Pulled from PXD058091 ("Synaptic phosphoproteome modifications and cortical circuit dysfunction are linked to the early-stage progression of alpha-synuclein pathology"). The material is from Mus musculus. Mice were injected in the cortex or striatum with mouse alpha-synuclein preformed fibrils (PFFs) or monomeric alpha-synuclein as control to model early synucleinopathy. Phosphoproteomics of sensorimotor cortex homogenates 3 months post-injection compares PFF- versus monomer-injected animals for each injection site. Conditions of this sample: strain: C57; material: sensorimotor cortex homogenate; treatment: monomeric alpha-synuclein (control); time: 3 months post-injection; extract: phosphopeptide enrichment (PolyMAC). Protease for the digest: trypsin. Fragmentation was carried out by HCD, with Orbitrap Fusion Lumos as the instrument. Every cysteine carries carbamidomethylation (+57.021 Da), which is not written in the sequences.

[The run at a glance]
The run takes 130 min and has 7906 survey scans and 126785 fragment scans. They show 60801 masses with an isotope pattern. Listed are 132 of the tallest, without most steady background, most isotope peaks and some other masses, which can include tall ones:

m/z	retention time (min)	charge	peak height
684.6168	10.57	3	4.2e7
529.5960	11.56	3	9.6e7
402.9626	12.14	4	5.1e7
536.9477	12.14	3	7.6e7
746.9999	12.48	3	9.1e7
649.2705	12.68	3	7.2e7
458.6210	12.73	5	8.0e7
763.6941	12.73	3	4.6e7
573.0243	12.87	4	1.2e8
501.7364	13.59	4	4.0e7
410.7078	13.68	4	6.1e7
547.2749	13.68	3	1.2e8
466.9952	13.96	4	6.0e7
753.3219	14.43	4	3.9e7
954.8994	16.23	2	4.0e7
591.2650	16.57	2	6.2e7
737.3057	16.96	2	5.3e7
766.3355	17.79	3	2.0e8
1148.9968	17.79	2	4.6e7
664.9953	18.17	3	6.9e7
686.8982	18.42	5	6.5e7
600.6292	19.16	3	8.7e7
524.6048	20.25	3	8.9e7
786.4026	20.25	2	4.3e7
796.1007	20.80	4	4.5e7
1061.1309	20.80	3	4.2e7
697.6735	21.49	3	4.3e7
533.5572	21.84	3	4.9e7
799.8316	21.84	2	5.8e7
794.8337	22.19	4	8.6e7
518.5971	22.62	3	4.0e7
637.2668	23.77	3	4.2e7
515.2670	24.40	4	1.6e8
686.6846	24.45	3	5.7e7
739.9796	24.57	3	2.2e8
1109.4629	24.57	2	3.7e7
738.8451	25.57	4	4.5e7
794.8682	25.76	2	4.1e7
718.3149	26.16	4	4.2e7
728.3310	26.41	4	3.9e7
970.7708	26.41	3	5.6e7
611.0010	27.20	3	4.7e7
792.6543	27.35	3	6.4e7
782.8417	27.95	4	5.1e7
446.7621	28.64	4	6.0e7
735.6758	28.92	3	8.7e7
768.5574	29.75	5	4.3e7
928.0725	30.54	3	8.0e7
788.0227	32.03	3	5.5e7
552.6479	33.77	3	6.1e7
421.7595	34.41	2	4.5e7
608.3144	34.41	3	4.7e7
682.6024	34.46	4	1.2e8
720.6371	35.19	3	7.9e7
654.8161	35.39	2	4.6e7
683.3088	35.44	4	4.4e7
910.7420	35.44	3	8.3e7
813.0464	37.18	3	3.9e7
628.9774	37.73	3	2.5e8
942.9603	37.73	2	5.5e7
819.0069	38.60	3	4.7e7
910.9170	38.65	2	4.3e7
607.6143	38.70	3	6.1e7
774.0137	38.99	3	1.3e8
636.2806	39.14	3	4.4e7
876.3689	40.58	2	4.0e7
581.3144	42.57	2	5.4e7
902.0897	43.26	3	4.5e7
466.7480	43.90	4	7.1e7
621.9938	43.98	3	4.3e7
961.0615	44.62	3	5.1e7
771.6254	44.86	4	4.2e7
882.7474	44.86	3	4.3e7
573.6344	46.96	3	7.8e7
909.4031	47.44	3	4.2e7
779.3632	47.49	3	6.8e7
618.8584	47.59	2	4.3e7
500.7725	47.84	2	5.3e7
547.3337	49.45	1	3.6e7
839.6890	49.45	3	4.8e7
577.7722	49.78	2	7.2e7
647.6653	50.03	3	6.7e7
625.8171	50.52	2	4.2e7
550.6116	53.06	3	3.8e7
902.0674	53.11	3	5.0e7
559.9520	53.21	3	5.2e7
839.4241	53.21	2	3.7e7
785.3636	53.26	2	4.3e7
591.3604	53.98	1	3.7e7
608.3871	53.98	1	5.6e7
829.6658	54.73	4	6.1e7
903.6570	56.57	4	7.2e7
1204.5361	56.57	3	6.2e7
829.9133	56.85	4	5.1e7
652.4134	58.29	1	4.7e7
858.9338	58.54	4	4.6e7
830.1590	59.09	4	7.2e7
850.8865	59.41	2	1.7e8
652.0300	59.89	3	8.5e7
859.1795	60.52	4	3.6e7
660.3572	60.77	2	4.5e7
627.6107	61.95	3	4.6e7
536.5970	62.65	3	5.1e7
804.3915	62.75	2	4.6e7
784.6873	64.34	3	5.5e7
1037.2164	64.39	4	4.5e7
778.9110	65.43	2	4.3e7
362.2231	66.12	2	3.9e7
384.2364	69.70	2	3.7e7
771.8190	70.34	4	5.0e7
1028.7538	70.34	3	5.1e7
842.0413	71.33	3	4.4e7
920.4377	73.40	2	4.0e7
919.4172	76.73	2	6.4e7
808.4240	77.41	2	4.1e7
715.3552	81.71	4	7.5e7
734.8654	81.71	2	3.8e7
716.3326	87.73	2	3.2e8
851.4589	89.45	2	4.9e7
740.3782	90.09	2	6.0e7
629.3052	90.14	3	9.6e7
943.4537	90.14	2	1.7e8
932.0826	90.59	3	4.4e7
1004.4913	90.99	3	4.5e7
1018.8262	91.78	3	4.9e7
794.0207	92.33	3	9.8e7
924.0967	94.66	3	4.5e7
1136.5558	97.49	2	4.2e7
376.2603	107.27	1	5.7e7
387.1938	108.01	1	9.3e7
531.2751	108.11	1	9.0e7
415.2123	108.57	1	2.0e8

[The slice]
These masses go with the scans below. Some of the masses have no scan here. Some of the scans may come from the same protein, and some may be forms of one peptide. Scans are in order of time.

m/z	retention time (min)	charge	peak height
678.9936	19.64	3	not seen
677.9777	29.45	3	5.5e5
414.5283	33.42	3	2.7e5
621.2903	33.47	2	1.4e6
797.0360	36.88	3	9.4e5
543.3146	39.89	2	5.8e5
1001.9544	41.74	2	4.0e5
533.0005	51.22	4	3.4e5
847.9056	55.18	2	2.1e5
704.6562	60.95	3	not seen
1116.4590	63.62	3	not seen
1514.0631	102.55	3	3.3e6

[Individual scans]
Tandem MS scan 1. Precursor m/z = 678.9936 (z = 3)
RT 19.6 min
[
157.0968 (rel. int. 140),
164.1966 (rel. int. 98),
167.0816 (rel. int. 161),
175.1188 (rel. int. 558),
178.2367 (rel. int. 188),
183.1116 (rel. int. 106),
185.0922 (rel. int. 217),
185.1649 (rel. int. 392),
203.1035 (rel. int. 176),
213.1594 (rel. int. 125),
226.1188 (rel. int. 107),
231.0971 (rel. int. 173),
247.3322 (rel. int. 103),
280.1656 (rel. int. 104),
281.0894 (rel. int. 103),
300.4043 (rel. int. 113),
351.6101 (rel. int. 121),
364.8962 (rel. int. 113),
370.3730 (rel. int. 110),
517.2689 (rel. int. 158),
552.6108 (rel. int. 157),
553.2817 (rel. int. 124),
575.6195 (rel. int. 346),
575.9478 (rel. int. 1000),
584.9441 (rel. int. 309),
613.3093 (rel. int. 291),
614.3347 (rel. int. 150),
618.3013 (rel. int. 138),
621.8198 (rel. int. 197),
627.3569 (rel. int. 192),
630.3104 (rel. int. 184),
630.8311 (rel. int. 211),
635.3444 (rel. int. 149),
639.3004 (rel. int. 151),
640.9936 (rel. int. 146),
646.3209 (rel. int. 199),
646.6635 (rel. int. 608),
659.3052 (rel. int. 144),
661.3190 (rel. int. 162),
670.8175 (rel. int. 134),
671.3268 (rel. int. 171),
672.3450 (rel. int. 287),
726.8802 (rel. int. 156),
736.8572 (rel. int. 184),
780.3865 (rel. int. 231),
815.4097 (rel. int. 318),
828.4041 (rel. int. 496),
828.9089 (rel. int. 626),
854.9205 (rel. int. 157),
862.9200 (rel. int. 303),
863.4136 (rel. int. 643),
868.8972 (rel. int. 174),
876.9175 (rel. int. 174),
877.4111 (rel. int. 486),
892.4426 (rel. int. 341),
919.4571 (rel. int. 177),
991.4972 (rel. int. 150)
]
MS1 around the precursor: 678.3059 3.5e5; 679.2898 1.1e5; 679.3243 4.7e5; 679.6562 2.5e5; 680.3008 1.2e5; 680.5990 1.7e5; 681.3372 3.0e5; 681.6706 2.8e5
Ranked matches:
* VIS[Phospho]PSEDRKQPSNNLDR, 99%
From: Protein kinase C alpha type (Prkca, P20444)
Peak labels: {"y1": 175.1188, "y4": 517.2689, "y7": 815.4097, "y10^2+": 614.3347, "y14^2+": 828.4041, "y14^3+": 552.6108, "b2": 213.1594, "b11^2+": 659.3052, "y5-H2O": 613.3093, "y15-H3PO4^2+": 862.9200, "y16-H3PO4^2+": 919.4571, "a2": 185.1649, "prec-H3PO4^3+": 646.3209, "y14^2+ isotope": 828.9089}

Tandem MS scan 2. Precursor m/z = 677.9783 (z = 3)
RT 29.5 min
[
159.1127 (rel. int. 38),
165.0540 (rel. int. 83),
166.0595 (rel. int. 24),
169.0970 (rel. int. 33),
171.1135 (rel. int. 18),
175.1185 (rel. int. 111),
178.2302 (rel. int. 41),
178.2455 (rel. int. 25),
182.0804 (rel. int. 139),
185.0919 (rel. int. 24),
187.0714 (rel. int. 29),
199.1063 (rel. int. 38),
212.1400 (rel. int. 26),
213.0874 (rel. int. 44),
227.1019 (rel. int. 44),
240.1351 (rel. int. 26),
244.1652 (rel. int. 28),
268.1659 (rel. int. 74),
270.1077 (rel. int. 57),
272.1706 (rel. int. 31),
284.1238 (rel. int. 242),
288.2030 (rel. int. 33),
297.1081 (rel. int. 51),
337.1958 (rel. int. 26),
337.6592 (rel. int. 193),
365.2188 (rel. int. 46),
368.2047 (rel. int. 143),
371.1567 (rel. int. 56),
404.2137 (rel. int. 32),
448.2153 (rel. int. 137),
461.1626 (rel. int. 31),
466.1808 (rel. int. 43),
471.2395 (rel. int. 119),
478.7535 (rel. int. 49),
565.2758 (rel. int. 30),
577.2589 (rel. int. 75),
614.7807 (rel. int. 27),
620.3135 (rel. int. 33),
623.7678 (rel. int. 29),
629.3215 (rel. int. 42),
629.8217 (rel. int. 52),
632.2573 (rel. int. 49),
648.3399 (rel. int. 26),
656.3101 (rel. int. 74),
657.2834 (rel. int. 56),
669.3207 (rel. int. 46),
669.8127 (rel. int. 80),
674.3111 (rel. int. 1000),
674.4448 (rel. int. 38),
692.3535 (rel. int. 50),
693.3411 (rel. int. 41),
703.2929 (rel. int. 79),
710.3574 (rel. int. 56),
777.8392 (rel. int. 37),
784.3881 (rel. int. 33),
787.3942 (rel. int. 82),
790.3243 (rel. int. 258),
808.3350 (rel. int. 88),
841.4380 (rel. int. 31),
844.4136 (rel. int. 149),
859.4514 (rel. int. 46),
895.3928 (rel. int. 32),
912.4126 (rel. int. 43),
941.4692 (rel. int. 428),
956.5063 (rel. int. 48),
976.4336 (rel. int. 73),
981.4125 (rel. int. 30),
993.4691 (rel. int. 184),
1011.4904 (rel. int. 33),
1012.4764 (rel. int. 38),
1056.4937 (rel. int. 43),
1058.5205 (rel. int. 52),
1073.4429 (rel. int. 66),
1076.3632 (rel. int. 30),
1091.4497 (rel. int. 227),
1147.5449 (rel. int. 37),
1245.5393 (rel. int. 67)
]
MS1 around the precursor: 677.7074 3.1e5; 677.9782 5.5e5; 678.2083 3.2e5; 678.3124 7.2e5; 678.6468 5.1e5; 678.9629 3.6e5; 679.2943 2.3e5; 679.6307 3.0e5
Ranked matches:
* ARAS[Phospho]PSASPADPGLPEGSER, 99%
From: Regulator of G-protein signaling 20 (Rgs20, Q9QZB1)
Peak labels: {"y1": 175.1185, "y4": 448.2153, "y5": 577.2589, "y6": 674.3111, "y6^2+": 337.6592, "y7": 787.3942, "y8": 844.4136, "y9": 941.4692, "y9^2+": 471.2395, "y10": 1056.4937, "y13^2+": 656.3101, "b4": 466.1808, "b8": 808.3350, "b10": 976.4336, "b11": 1091.4497, "b13": 1245.5393, "y6-NH3": 657.2834, "b4-H3PO4": 368.2047, "b6-H2O": 632.2573, "b7-H2O": 703.2929, "b8-H3PO4": 710.3574, "b8-H2O": 790.3243, "b9-H3PO4^2+": 404.2137, "b11-H3PO4": 993.4691, "b11-H2O": 1073.4429, "b13-H3PO4": 1147.5449, "int PA": 169.0970, "int GL": 171.1135, "int PS": 185.0919, "int AD": 187.0714, "int PE-CO": 199.1063, "int DP": 213.0874, "int PE": 227.1019, "int PGL": 268.1659, "int DPG": 270.1077, "int PAD": 284.1238, "int PGLP": 365.2188, "int SPAD": 371.1567}

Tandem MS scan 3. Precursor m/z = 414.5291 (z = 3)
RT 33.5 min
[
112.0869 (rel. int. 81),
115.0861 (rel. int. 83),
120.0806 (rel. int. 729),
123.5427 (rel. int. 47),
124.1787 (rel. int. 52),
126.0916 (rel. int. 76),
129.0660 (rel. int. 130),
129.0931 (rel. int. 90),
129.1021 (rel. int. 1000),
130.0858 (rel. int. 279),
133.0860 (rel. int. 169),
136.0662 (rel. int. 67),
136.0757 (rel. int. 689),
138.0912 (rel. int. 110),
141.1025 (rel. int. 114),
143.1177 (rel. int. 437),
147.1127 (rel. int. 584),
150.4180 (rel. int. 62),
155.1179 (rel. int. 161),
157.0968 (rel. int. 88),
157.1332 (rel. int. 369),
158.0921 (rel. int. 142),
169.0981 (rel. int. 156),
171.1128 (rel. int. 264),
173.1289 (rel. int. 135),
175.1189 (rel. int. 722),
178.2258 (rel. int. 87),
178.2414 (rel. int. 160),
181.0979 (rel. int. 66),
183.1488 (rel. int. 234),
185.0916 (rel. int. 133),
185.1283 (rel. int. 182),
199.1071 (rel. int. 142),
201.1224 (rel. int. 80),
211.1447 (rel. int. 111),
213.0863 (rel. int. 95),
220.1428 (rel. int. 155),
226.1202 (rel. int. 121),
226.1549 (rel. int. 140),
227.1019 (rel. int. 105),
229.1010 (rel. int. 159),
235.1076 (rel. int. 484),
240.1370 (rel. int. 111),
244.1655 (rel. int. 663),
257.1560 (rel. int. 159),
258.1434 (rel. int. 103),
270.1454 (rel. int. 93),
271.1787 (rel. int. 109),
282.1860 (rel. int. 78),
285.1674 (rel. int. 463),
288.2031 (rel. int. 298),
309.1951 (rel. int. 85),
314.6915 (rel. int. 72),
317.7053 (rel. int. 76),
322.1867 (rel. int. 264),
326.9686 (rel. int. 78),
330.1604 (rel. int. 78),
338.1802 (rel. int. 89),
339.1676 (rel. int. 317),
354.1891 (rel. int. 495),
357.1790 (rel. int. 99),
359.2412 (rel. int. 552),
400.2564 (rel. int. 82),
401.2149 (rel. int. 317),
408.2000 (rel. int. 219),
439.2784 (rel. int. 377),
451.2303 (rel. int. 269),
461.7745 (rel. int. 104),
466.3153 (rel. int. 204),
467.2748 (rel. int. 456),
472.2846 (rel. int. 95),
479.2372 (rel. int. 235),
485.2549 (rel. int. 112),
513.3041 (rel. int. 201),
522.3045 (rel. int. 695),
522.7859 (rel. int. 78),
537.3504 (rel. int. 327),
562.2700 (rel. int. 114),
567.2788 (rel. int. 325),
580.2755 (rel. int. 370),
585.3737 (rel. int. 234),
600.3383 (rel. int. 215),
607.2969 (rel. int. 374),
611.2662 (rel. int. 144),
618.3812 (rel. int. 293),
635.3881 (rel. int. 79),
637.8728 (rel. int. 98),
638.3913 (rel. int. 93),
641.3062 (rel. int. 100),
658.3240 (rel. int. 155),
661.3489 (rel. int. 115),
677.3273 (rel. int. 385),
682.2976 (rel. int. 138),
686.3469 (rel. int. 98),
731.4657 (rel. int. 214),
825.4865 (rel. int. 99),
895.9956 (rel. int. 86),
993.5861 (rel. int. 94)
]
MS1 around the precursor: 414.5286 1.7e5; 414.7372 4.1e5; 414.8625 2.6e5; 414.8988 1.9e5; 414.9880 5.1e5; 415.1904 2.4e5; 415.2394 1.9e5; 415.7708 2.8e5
Ranked matches:
* RQS[Phospho]IPEEFR, 99%
From: Glutamate receptor interacting protein 2 (Grip2, G3XA20)
Peak labels: {"y1": 175.1189, "y2": 322.1867, "y3": 451.2303, "y3^2+": 226.1202, "y4": 580.2755, "y5": 677.3273, "y5^2+": 339.1676, "b2": 285.1674, "y1-NH3": 158.0921, "y4-H2O": 562.2700, "y5-H2O^2+": 330.1604, "b3-H3PO4": 354.1891, "b4-H3PO4": 467.2748, "immonium R-NH3": 112.0869, "immonium F": 120.0806}
Likely interfering peptide: GGGHVAQIYAIR, charge 3, m/z 414.56; its peaks: y2 288.2031, y3 359.2412, b5 408.2000, b6 479.2372, y4 522.3045, b7 607.2969, y5 635.3881

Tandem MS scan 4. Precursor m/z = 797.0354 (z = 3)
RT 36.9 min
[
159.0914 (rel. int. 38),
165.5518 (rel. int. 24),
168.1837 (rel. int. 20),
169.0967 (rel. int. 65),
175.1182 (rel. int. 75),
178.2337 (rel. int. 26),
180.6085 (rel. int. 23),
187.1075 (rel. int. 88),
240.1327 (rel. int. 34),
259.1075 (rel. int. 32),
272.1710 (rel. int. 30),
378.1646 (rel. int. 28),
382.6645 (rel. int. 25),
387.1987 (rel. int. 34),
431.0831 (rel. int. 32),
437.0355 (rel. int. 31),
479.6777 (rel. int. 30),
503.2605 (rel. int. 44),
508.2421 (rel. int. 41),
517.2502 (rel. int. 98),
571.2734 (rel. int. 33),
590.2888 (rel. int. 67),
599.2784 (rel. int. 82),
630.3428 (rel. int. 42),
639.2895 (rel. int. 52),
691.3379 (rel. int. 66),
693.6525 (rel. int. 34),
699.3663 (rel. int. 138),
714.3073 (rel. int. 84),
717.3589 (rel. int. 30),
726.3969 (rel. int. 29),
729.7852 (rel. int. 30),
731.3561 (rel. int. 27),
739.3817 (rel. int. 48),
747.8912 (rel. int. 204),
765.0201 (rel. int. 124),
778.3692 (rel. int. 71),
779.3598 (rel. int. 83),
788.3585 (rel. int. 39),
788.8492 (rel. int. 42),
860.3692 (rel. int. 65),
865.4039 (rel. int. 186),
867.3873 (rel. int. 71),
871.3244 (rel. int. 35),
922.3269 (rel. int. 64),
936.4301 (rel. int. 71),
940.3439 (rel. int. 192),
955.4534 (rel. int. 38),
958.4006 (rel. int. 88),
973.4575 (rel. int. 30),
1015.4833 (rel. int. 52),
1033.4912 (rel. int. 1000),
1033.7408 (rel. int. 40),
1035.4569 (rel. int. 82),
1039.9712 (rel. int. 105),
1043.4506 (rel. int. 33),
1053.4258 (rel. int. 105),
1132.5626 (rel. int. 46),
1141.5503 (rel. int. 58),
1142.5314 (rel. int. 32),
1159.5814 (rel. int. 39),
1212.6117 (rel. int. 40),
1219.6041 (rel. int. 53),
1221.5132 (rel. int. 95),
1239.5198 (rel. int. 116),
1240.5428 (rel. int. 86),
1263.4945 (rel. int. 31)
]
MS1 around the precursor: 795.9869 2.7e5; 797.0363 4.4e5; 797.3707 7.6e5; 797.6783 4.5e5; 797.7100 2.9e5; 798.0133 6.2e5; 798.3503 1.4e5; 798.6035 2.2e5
Ranked matches:
* ETRTS[Phospho]SESIVSVPASSTSGSPSR, 40%
* ETRTSS[Phospho]ESIVSVPASSTSGSPSR, 25%
* ETRT[Phospho]SSESIVSVPASSTSGSPSR, 25%
From: Actin-binding LIM protein 2 (Ablim2, Q8BL65)
Peak labels, assuming the first: {"y1": 175.1182, "y5": 503.2605, "y6": 590.2888, "y7": 691.3379, "y8": 778.3692, "y9": 865.4039, "y10": 936.4301, "y11": 1033.4912, "y11^2+": 517.2502, "y12": 1132.5626, "y13": 1219.6041, "b3": 387.1987, "b7": 871.3244, "b8^2+": 479.6777, "y11-H2O": 1015.4833, "y11-H2O^2+": 508.2421, "b8-H3PO4": 860.3692, "b8-H2O": 940.3439, "b9-H3PO4": 973.4575, "b9-H2O": 1053.4258, "b11-H2O": 1239.5198, "int PA": 169.0967, "int VS": 187.1075}

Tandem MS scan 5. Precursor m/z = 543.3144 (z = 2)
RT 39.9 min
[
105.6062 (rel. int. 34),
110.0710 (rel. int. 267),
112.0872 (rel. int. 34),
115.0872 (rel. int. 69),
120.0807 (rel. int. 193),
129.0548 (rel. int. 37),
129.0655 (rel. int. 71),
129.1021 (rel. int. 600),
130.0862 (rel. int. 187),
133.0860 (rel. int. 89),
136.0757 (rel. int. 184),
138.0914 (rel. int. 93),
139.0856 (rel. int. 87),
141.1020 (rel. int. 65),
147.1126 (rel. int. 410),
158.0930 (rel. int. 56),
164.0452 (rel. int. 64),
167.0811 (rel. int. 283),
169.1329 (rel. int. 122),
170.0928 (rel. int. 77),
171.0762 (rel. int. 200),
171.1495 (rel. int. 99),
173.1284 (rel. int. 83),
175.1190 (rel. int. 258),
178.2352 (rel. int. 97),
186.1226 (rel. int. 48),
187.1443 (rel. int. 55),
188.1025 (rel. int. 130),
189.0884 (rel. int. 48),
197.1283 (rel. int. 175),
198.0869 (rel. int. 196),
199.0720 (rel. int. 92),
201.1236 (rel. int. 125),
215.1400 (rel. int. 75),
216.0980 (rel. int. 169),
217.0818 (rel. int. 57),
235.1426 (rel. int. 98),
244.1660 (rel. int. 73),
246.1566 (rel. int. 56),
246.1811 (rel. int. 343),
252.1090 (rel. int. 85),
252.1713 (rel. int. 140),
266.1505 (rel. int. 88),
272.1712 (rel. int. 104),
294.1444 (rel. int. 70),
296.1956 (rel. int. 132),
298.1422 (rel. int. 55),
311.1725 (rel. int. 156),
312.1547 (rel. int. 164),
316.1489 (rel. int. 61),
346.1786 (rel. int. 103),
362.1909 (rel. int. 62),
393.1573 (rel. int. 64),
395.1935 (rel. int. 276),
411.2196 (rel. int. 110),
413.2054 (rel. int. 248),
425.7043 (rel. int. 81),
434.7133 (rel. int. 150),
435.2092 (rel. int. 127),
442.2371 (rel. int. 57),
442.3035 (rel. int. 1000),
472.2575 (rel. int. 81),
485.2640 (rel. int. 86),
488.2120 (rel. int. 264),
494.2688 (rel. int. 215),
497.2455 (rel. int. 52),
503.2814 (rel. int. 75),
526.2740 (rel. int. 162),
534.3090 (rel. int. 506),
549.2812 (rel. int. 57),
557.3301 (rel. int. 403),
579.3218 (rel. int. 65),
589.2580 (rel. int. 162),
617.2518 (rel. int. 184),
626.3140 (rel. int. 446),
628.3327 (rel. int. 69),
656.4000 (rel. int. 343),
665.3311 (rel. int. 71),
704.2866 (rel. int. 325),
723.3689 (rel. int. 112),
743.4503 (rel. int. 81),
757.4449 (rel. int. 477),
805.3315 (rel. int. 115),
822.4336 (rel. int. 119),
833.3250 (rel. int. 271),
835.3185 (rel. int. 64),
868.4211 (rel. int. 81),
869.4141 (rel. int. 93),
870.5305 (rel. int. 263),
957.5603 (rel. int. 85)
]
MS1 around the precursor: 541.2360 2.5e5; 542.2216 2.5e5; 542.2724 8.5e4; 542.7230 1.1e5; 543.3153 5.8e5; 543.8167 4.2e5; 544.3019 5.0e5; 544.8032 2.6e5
Ranked matches:
* QSLTVDPVVK, 99%
From: Heat shock 70 kDa protein 4 (Hspa4, Q61316)
Peak labels: {"y1": 147.1126, "y2": 246.1811, "y4": 442.3035, "y5": 557.3301, "y6": 656.4000, "y7": 757.4449, "y8": 870.5305, "y9": 957.5603, "b2": 216.0980, "y1-H2O": 129.1021, "y1-NH3": 130.0862, "b2-H2O": 198.0869, "b2-NH3": 199.0720, "b3-H2O": 311.1725, "b3-NH3": 312.1547, "b4-NH3": 413.2054, "b6-H2O": 626.3140, "b7-H2O": 723.3689, "b8-H2O": 822.4336, "a2": 188.1025, "prec-H2O^2+": 534.3090, "int PV-CO": 169.1329, "int SL-CO": 173.1284, "int LT-CO": 187.1443, "int PV": 197.1283, "int SL": 201.1236, "int LT": 215.1400, "int PVV": 296.1956, "int TVD-H2O": 298.1422, "int TVD": 316.1489}

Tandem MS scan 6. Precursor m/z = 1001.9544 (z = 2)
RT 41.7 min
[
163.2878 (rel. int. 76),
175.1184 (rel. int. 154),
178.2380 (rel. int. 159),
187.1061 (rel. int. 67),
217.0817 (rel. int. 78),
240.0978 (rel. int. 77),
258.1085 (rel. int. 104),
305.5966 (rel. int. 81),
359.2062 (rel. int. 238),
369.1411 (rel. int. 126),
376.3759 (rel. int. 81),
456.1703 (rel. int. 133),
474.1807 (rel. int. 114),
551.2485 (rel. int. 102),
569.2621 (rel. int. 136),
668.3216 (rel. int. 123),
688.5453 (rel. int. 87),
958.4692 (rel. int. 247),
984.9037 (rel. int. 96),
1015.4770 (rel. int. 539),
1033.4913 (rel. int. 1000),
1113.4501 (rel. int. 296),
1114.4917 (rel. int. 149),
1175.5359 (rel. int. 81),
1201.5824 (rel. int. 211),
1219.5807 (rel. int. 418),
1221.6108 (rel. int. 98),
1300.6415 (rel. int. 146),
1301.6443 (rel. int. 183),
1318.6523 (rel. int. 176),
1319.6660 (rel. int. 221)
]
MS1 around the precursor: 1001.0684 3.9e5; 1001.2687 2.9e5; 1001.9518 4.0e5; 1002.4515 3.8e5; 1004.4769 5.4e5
Ranked matches:
* TSSESIVSVPASSTSGS[Phospho]PSR, 40%
* TSSESIVSVPASSTS[Phospho]GSPSR, 10%
* TSSESIVSVPASS[Phospho]TSGSPSR, 10%
* TSS[Phospho]ESIVSVPASSTSGSPSR, 5%
From: Actin-binding LIM protein 2 (Ablim2, Q8BL65), if the peptide is right
Peak labels, assuming the first: {"y1": 175.1184, "y3": 359.2062, "y11": 1113.4501, "y11-H3PO4": 1015.4770, "y13-H3PO4": 1201.5824, "y14-H3PO4": 1300.6415, "b3-H2O": 258.1085, "b5-H2O": 474.1807, "y14-H3PO4 isotope": 1301.6443}

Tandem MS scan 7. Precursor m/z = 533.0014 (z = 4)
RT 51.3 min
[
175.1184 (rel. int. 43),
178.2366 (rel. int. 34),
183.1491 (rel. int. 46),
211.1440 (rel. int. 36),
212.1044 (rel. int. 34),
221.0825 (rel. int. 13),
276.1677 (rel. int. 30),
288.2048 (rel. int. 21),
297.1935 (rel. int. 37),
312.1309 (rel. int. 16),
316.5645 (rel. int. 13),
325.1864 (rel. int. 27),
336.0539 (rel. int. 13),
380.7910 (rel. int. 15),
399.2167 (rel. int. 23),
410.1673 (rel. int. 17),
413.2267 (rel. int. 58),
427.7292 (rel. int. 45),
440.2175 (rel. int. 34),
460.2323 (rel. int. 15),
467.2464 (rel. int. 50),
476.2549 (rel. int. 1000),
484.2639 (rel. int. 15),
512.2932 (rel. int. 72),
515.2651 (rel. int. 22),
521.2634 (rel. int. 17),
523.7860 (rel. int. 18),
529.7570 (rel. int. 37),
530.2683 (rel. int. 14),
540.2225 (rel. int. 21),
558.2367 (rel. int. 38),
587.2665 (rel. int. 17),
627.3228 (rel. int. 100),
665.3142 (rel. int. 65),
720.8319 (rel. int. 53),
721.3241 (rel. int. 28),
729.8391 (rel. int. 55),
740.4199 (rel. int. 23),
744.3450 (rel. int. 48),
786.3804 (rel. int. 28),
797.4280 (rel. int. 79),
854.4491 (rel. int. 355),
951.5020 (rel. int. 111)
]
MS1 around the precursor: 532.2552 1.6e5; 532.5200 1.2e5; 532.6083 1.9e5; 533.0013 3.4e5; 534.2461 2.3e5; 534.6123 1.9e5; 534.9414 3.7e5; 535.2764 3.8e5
Ranked matches:
* QGGSPMIEGVDDAKEMAHTR, 99%
From: Unconventional myosin-Va (Myo5a, Q99104)
Peak labels: {"y1": 175.1184, "y2": 276.1677, "y3": 413.2267, "y4": 484.2639, "y6": 744.3450, "y9^2+": 529.7570, "y10^2+": 587.2665, "y12^2+": 665.3142, "y13^2+": 729.8391, "y14^2+": 786.3804, "b6": 558.2367, "y13-H2O^2+": 720.8319, "y13-NH3^2+": 721.3241, "b4-H2O": 312.1309, "b5-NH3": 410.1673, "b6-H2O": 540.2225, "int PMIEGV": 627.3228}

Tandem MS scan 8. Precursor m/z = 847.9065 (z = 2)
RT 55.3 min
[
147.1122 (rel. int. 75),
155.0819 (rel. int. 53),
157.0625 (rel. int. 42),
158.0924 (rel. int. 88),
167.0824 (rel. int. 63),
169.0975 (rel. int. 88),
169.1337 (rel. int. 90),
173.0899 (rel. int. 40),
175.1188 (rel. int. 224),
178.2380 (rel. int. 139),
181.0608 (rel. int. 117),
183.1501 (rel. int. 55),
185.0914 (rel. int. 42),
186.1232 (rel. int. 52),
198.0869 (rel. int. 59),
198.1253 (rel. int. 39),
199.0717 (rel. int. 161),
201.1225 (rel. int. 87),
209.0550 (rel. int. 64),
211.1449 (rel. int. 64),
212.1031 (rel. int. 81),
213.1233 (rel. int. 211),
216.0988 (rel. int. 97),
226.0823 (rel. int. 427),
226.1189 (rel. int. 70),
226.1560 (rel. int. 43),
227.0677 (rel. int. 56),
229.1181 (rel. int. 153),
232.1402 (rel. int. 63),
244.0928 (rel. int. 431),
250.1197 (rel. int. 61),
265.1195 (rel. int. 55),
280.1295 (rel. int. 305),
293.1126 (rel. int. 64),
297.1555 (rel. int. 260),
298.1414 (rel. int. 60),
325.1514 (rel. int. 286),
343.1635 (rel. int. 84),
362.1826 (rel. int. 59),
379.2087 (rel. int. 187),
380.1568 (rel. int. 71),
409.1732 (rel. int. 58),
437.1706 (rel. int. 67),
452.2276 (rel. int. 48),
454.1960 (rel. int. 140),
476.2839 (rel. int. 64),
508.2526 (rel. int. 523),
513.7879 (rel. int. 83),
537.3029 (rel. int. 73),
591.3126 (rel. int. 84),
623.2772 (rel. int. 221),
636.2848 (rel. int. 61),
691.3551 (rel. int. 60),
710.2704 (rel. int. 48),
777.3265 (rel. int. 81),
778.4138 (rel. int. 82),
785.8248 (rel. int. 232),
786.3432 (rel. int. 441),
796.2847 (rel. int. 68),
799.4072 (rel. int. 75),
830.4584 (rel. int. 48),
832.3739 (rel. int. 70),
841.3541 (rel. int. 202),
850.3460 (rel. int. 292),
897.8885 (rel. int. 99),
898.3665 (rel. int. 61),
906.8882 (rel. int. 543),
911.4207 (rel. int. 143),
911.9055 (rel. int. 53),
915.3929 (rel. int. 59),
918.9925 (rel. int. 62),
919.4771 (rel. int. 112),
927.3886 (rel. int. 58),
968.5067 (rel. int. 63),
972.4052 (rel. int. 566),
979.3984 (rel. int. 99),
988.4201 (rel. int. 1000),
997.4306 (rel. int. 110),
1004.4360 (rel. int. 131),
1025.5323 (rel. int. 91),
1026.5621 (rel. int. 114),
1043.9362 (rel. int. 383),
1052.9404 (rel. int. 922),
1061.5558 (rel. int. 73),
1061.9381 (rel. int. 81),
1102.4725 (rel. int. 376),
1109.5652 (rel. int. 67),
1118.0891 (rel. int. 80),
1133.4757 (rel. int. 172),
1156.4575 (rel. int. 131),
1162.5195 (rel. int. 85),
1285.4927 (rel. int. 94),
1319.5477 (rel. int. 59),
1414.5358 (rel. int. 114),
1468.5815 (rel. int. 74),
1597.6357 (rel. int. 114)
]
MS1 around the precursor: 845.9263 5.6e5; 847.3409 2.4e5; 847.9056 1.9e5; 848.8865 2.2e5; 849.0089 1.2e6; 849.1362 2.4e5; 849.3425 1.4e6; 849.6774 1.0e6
Ranked matches: no peptide assigned

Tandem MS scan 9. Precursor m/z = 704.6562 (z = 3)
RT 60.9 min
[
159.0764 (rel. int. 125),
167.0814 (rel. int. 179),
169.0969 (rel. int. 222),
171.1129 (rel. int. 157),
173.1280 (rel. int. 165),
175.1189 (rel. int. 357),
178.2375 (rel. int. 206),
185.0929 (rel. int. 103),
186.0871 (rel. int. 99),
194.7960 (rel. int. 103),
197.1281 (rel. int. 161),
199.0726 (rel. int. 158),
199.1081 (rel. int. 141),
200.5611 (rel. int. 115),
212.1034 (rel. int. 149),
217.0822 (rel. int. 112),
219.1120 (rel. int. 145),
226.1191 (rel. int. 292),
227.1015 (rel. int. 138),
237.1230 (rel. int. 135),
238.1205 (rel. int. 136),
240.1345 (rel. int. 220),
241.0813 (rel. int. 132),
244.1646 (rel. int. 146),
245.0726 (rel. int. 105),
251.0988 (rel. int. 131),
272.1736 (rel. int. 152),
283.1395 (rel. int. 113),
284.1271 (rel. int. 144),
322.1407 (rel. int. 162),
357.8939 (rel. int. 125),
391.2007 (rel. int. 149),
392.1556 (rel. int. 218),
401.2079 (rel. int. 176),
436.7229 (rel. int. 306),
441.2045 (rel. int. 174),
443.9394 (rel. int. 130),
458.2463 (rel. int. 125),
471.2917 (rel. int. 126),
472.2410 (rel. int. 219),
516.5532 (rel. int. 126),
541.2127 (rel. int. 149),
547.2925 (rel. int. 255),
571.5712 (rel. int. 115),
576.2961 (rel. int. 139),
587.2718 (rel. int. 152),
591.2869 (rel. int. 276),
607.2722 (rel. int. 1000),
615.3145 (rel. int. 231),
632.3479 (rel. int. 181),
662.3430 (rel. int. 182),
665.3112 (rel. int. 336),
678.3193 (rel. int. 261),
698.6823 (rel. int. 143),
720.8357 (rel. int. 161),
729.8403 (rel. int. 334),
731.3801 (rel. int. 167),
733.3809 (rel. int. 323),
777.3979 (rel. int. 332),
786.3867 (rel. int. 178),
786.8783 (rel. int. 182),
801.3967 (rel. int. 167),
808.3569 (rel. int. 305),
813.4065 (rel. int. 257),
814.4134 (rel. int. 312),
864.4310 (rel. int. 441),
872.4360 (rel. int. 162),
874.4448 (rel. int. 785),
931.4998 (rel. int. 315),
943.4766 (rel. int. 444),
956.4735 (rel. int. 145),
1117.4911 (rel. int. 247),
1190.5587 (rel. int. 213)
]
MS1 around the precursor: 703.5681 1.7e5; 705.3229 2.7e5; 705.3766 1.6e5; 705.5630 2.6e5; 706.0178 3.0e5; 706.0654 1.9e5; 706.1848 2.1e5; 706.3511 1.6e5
Against scan 7, this peptide measures about 17.03 Da lighter. Recurring here: that scan's y1, y10^2+, y12^2+, y13^2+ and y14^2+. Moved by the same mass: scan 7's b6 to 541.2127.
Ranked matches:
* [Gln->pyro-Glu]-QGGSPMIEGVDDAKEMAHTR, 90%
From: Unconventional myosin-Va (Myo5a, Q99104)
Peak labels: {"y1": 175.1189, "y5": 615.3145, "y7": 872.4360, "y7^2+": 436.7229, "y8": 943.4766, "y8^2+": 472.2410, "y10^2+": 587.2718, "y12^2+": 665.3112, "y13^2+": 729.8403, "y14^2+": 786.3867, "b6": 541.2127, "y13-H2O^2+": 720.8357, "b5-H2O": 392.1556}

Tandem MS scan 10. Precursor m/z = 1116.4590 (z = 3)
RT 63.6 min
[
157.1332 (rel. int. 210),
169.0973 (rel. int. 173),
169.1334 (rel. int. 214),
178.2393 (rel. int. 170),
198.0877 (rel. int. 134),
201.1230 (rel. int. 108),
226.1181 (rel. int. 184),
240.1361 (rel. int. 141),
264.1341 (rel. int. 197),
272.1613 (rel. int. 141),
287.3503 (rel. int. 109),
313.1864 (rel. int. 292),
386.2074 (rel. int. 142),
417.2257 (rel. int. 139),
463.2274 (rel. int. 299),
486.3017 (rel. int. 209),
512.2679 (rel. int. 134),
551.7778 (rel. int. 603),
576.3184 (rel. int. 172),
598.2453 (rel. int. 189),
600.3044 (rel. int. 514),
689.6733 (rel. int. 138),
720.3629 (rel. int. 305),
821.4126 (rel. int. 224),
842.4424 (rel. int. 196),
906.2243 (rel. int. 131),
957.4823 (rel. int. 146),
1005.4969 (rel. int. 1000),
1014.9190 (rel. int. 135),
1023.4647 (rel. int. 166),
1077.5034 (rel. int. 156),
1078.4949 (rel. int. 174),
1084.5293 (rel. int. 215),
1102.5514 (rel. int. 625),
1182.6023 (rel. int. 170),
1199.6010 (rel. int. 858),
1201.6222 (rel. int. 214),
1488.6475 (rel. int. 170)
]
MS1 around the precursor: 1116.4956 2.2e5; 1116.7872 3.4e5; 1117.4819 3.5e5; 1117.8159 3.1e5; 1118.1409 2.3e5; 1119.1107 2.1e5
Ranked matches: no confident match

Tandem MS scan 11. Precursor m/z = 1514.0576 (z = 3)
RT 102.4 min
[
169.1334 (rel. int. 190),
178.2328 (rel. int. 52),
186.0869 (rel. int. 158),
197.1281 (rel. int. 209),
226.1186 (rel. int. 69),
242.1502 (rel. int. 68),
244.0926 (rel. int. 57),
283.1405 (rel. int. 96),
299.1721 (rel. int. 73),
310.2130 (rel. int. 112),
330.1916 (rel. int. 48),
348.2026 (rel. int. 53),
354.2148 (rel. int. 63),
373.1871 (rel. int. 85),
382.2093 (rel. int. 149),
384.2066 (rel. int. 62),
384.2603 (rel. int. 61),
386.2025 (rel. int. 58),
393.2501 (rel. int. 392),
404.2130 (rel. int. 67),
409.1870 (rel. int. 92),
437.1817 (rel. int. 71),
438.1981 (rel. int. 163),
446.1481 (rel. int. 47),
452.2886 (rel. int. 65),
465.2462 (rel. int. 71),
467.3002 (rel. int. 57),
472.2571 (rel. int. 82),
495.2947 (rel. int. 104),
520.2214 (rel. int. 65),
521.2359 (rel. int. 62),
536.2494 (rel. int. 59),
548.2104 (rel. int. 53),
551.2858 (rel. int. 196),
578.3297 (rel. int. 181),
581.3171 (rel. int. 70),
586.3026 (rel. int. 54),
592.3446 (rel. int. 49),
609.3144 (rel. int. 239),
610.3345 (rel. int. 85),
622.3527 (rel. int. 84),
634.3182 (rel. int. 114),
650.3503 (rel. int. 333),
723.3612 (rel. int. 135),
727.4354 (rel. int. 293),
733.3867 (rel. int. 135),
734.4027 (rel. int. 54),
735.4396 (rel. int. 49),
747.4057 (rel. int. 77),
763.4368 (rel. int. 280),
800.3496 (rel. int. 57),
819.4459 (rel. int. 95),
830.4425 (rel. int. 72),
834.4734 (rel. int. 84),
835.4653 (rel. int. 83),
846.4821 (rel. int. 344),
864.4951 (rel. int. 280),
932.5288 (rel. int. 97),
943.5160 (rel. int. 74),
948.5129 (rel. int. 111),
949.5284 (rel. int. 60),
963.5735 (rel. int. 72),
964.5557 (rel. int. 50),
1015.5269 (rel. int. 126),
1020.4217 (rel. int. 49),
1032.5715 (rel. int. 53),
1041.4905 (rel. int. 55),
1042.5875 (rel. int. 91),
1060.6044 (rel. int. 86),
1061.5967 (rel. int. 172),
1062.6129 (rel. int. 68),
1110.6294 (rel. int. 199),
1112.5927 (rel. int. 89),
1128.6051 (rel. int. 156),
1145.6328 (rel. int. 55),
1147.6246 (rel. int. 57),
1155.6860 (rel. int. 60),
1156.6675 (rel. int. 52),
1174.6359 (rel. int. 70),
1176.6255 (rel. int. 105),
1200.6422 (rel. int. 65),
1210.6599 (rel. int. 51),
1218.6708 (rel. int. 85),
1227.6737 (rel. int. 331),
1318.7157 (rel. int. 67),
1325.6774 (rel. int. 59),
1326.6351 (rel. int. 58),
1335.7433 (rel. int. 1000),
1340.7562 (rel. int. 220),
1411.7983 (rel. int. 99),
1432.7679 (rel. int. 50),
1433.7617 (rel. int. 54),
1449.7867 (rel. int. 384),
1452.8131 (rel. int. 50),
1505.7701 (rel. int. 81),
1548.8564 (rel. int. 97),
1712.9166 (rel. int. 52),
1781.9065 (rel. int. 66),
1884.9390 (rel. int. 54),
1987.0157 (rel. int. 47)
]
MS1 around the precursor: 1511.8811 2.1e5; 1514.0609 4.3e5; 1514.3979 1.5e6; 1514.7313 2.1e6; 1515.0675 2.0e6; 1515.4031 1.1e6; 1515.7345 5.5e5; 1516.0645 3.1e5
Ranked matches:
* GQPVLT[Phospho]PPDQLVIANIDQSDFEGFS[Phospho]YVNPQFVHPILQSAV, 55%
* GQPVLT[Phospho]PPDQLVIANIDQS[Phospho]DFEGFSYVNPQFVHPILQSAV, 30%
* GQPVLT[Phospho]PPDQLVIANIDQSDFEGFSY[Phospho]VNPQFVHPILQSAV, 5%
From: Protein kinase C alpha type (Prkca, P20444)
Peak labels, assuming the first: {"y4": 404.2130, "y7": 727.4354, "y8": 864.4951, "y10": 1110.6294, "y12": 1335.7433, "y13": 1449.7867, "y14": 1548.8564, "b2": 186.0869, "b3": 283.1405, "b4": 382.2093, "b5": 495.2947, "y4-H2O": 386.2025, "y8-H2O": 846.4821, "y12-NH3": 1318.7157, "y13-NH3": 1432.7679, "b6-H3PO4": 578.3297, "b10-H3PO4": 1015.5269, "b11-H3PO4": 1128.6051, "b12-H3PO4": 1227.6737, "b13-H3PO4": 1340.7562, "b14-H3PO4": 1411.7983, "a4": 354.2148, "a5": 467.3002, "int IAN": 299.1721, "int PVL": 310.2130, "int HPI": 348.2026, "int PQF": 373.1871, "int FVH": 384.2066, "int PPDQ": 438.1981, "int PILQ": 452.2886, "int PQFV": 472.2571, "int PPDQL": 551.2858, "int PQFVH": 609.3144, "int PPDQLV": 650.3503, "y13-NH3 isotope": 1433.7617}

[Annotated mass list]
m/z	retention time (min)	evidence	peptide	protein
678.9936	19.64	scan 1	VIS[Phospho]PSEDRKQPSNNLDR	Prkca
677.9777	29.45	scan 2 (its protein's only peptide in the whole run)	ARAS[Phospho]PSASPADPGLPEGSER	Rgs20 (rests on one peptide)
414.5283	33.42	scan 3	RQS[Phospho]IPEEFR	Grip2
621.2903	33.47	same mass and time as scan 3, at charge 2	RQS[Phospho]IPEEFR	Grip2
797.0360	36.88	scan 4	ETRTS[Phospho]SESIVSVPASSTSGSPSR (site uncertain)	Ablim2
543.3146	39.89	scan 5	QSLTVDPVVK	Hspa4
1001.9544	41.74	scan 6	TSSESIVSVPASSTSGS[Phospho]PSR (only a guess)	Ablim2, if the peptide is right
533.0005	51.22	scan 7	QGGSPMIEGVDDAKEMAHTR	Myo5a
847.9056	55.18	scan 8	not assigned	-
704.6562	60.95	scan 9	[Gln->pyro-Glu]-QGGSPMIEGVDDAKEMAHTR	Myo5a
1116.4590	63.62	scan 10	not assigned	-
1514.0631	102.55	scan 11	GQPVLT[Phospho]PPDQLVIANIDQSDFEGFS[Phospho]YVNPQFVHPILQSAV (site uncertain)	Prkca

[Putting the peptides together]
- Scans 1 and 11: 2 peptides of Protein kinase C alpha type (Prkca, P20444). These scans cover residues 317-333 and 633-672 of its 672 residues.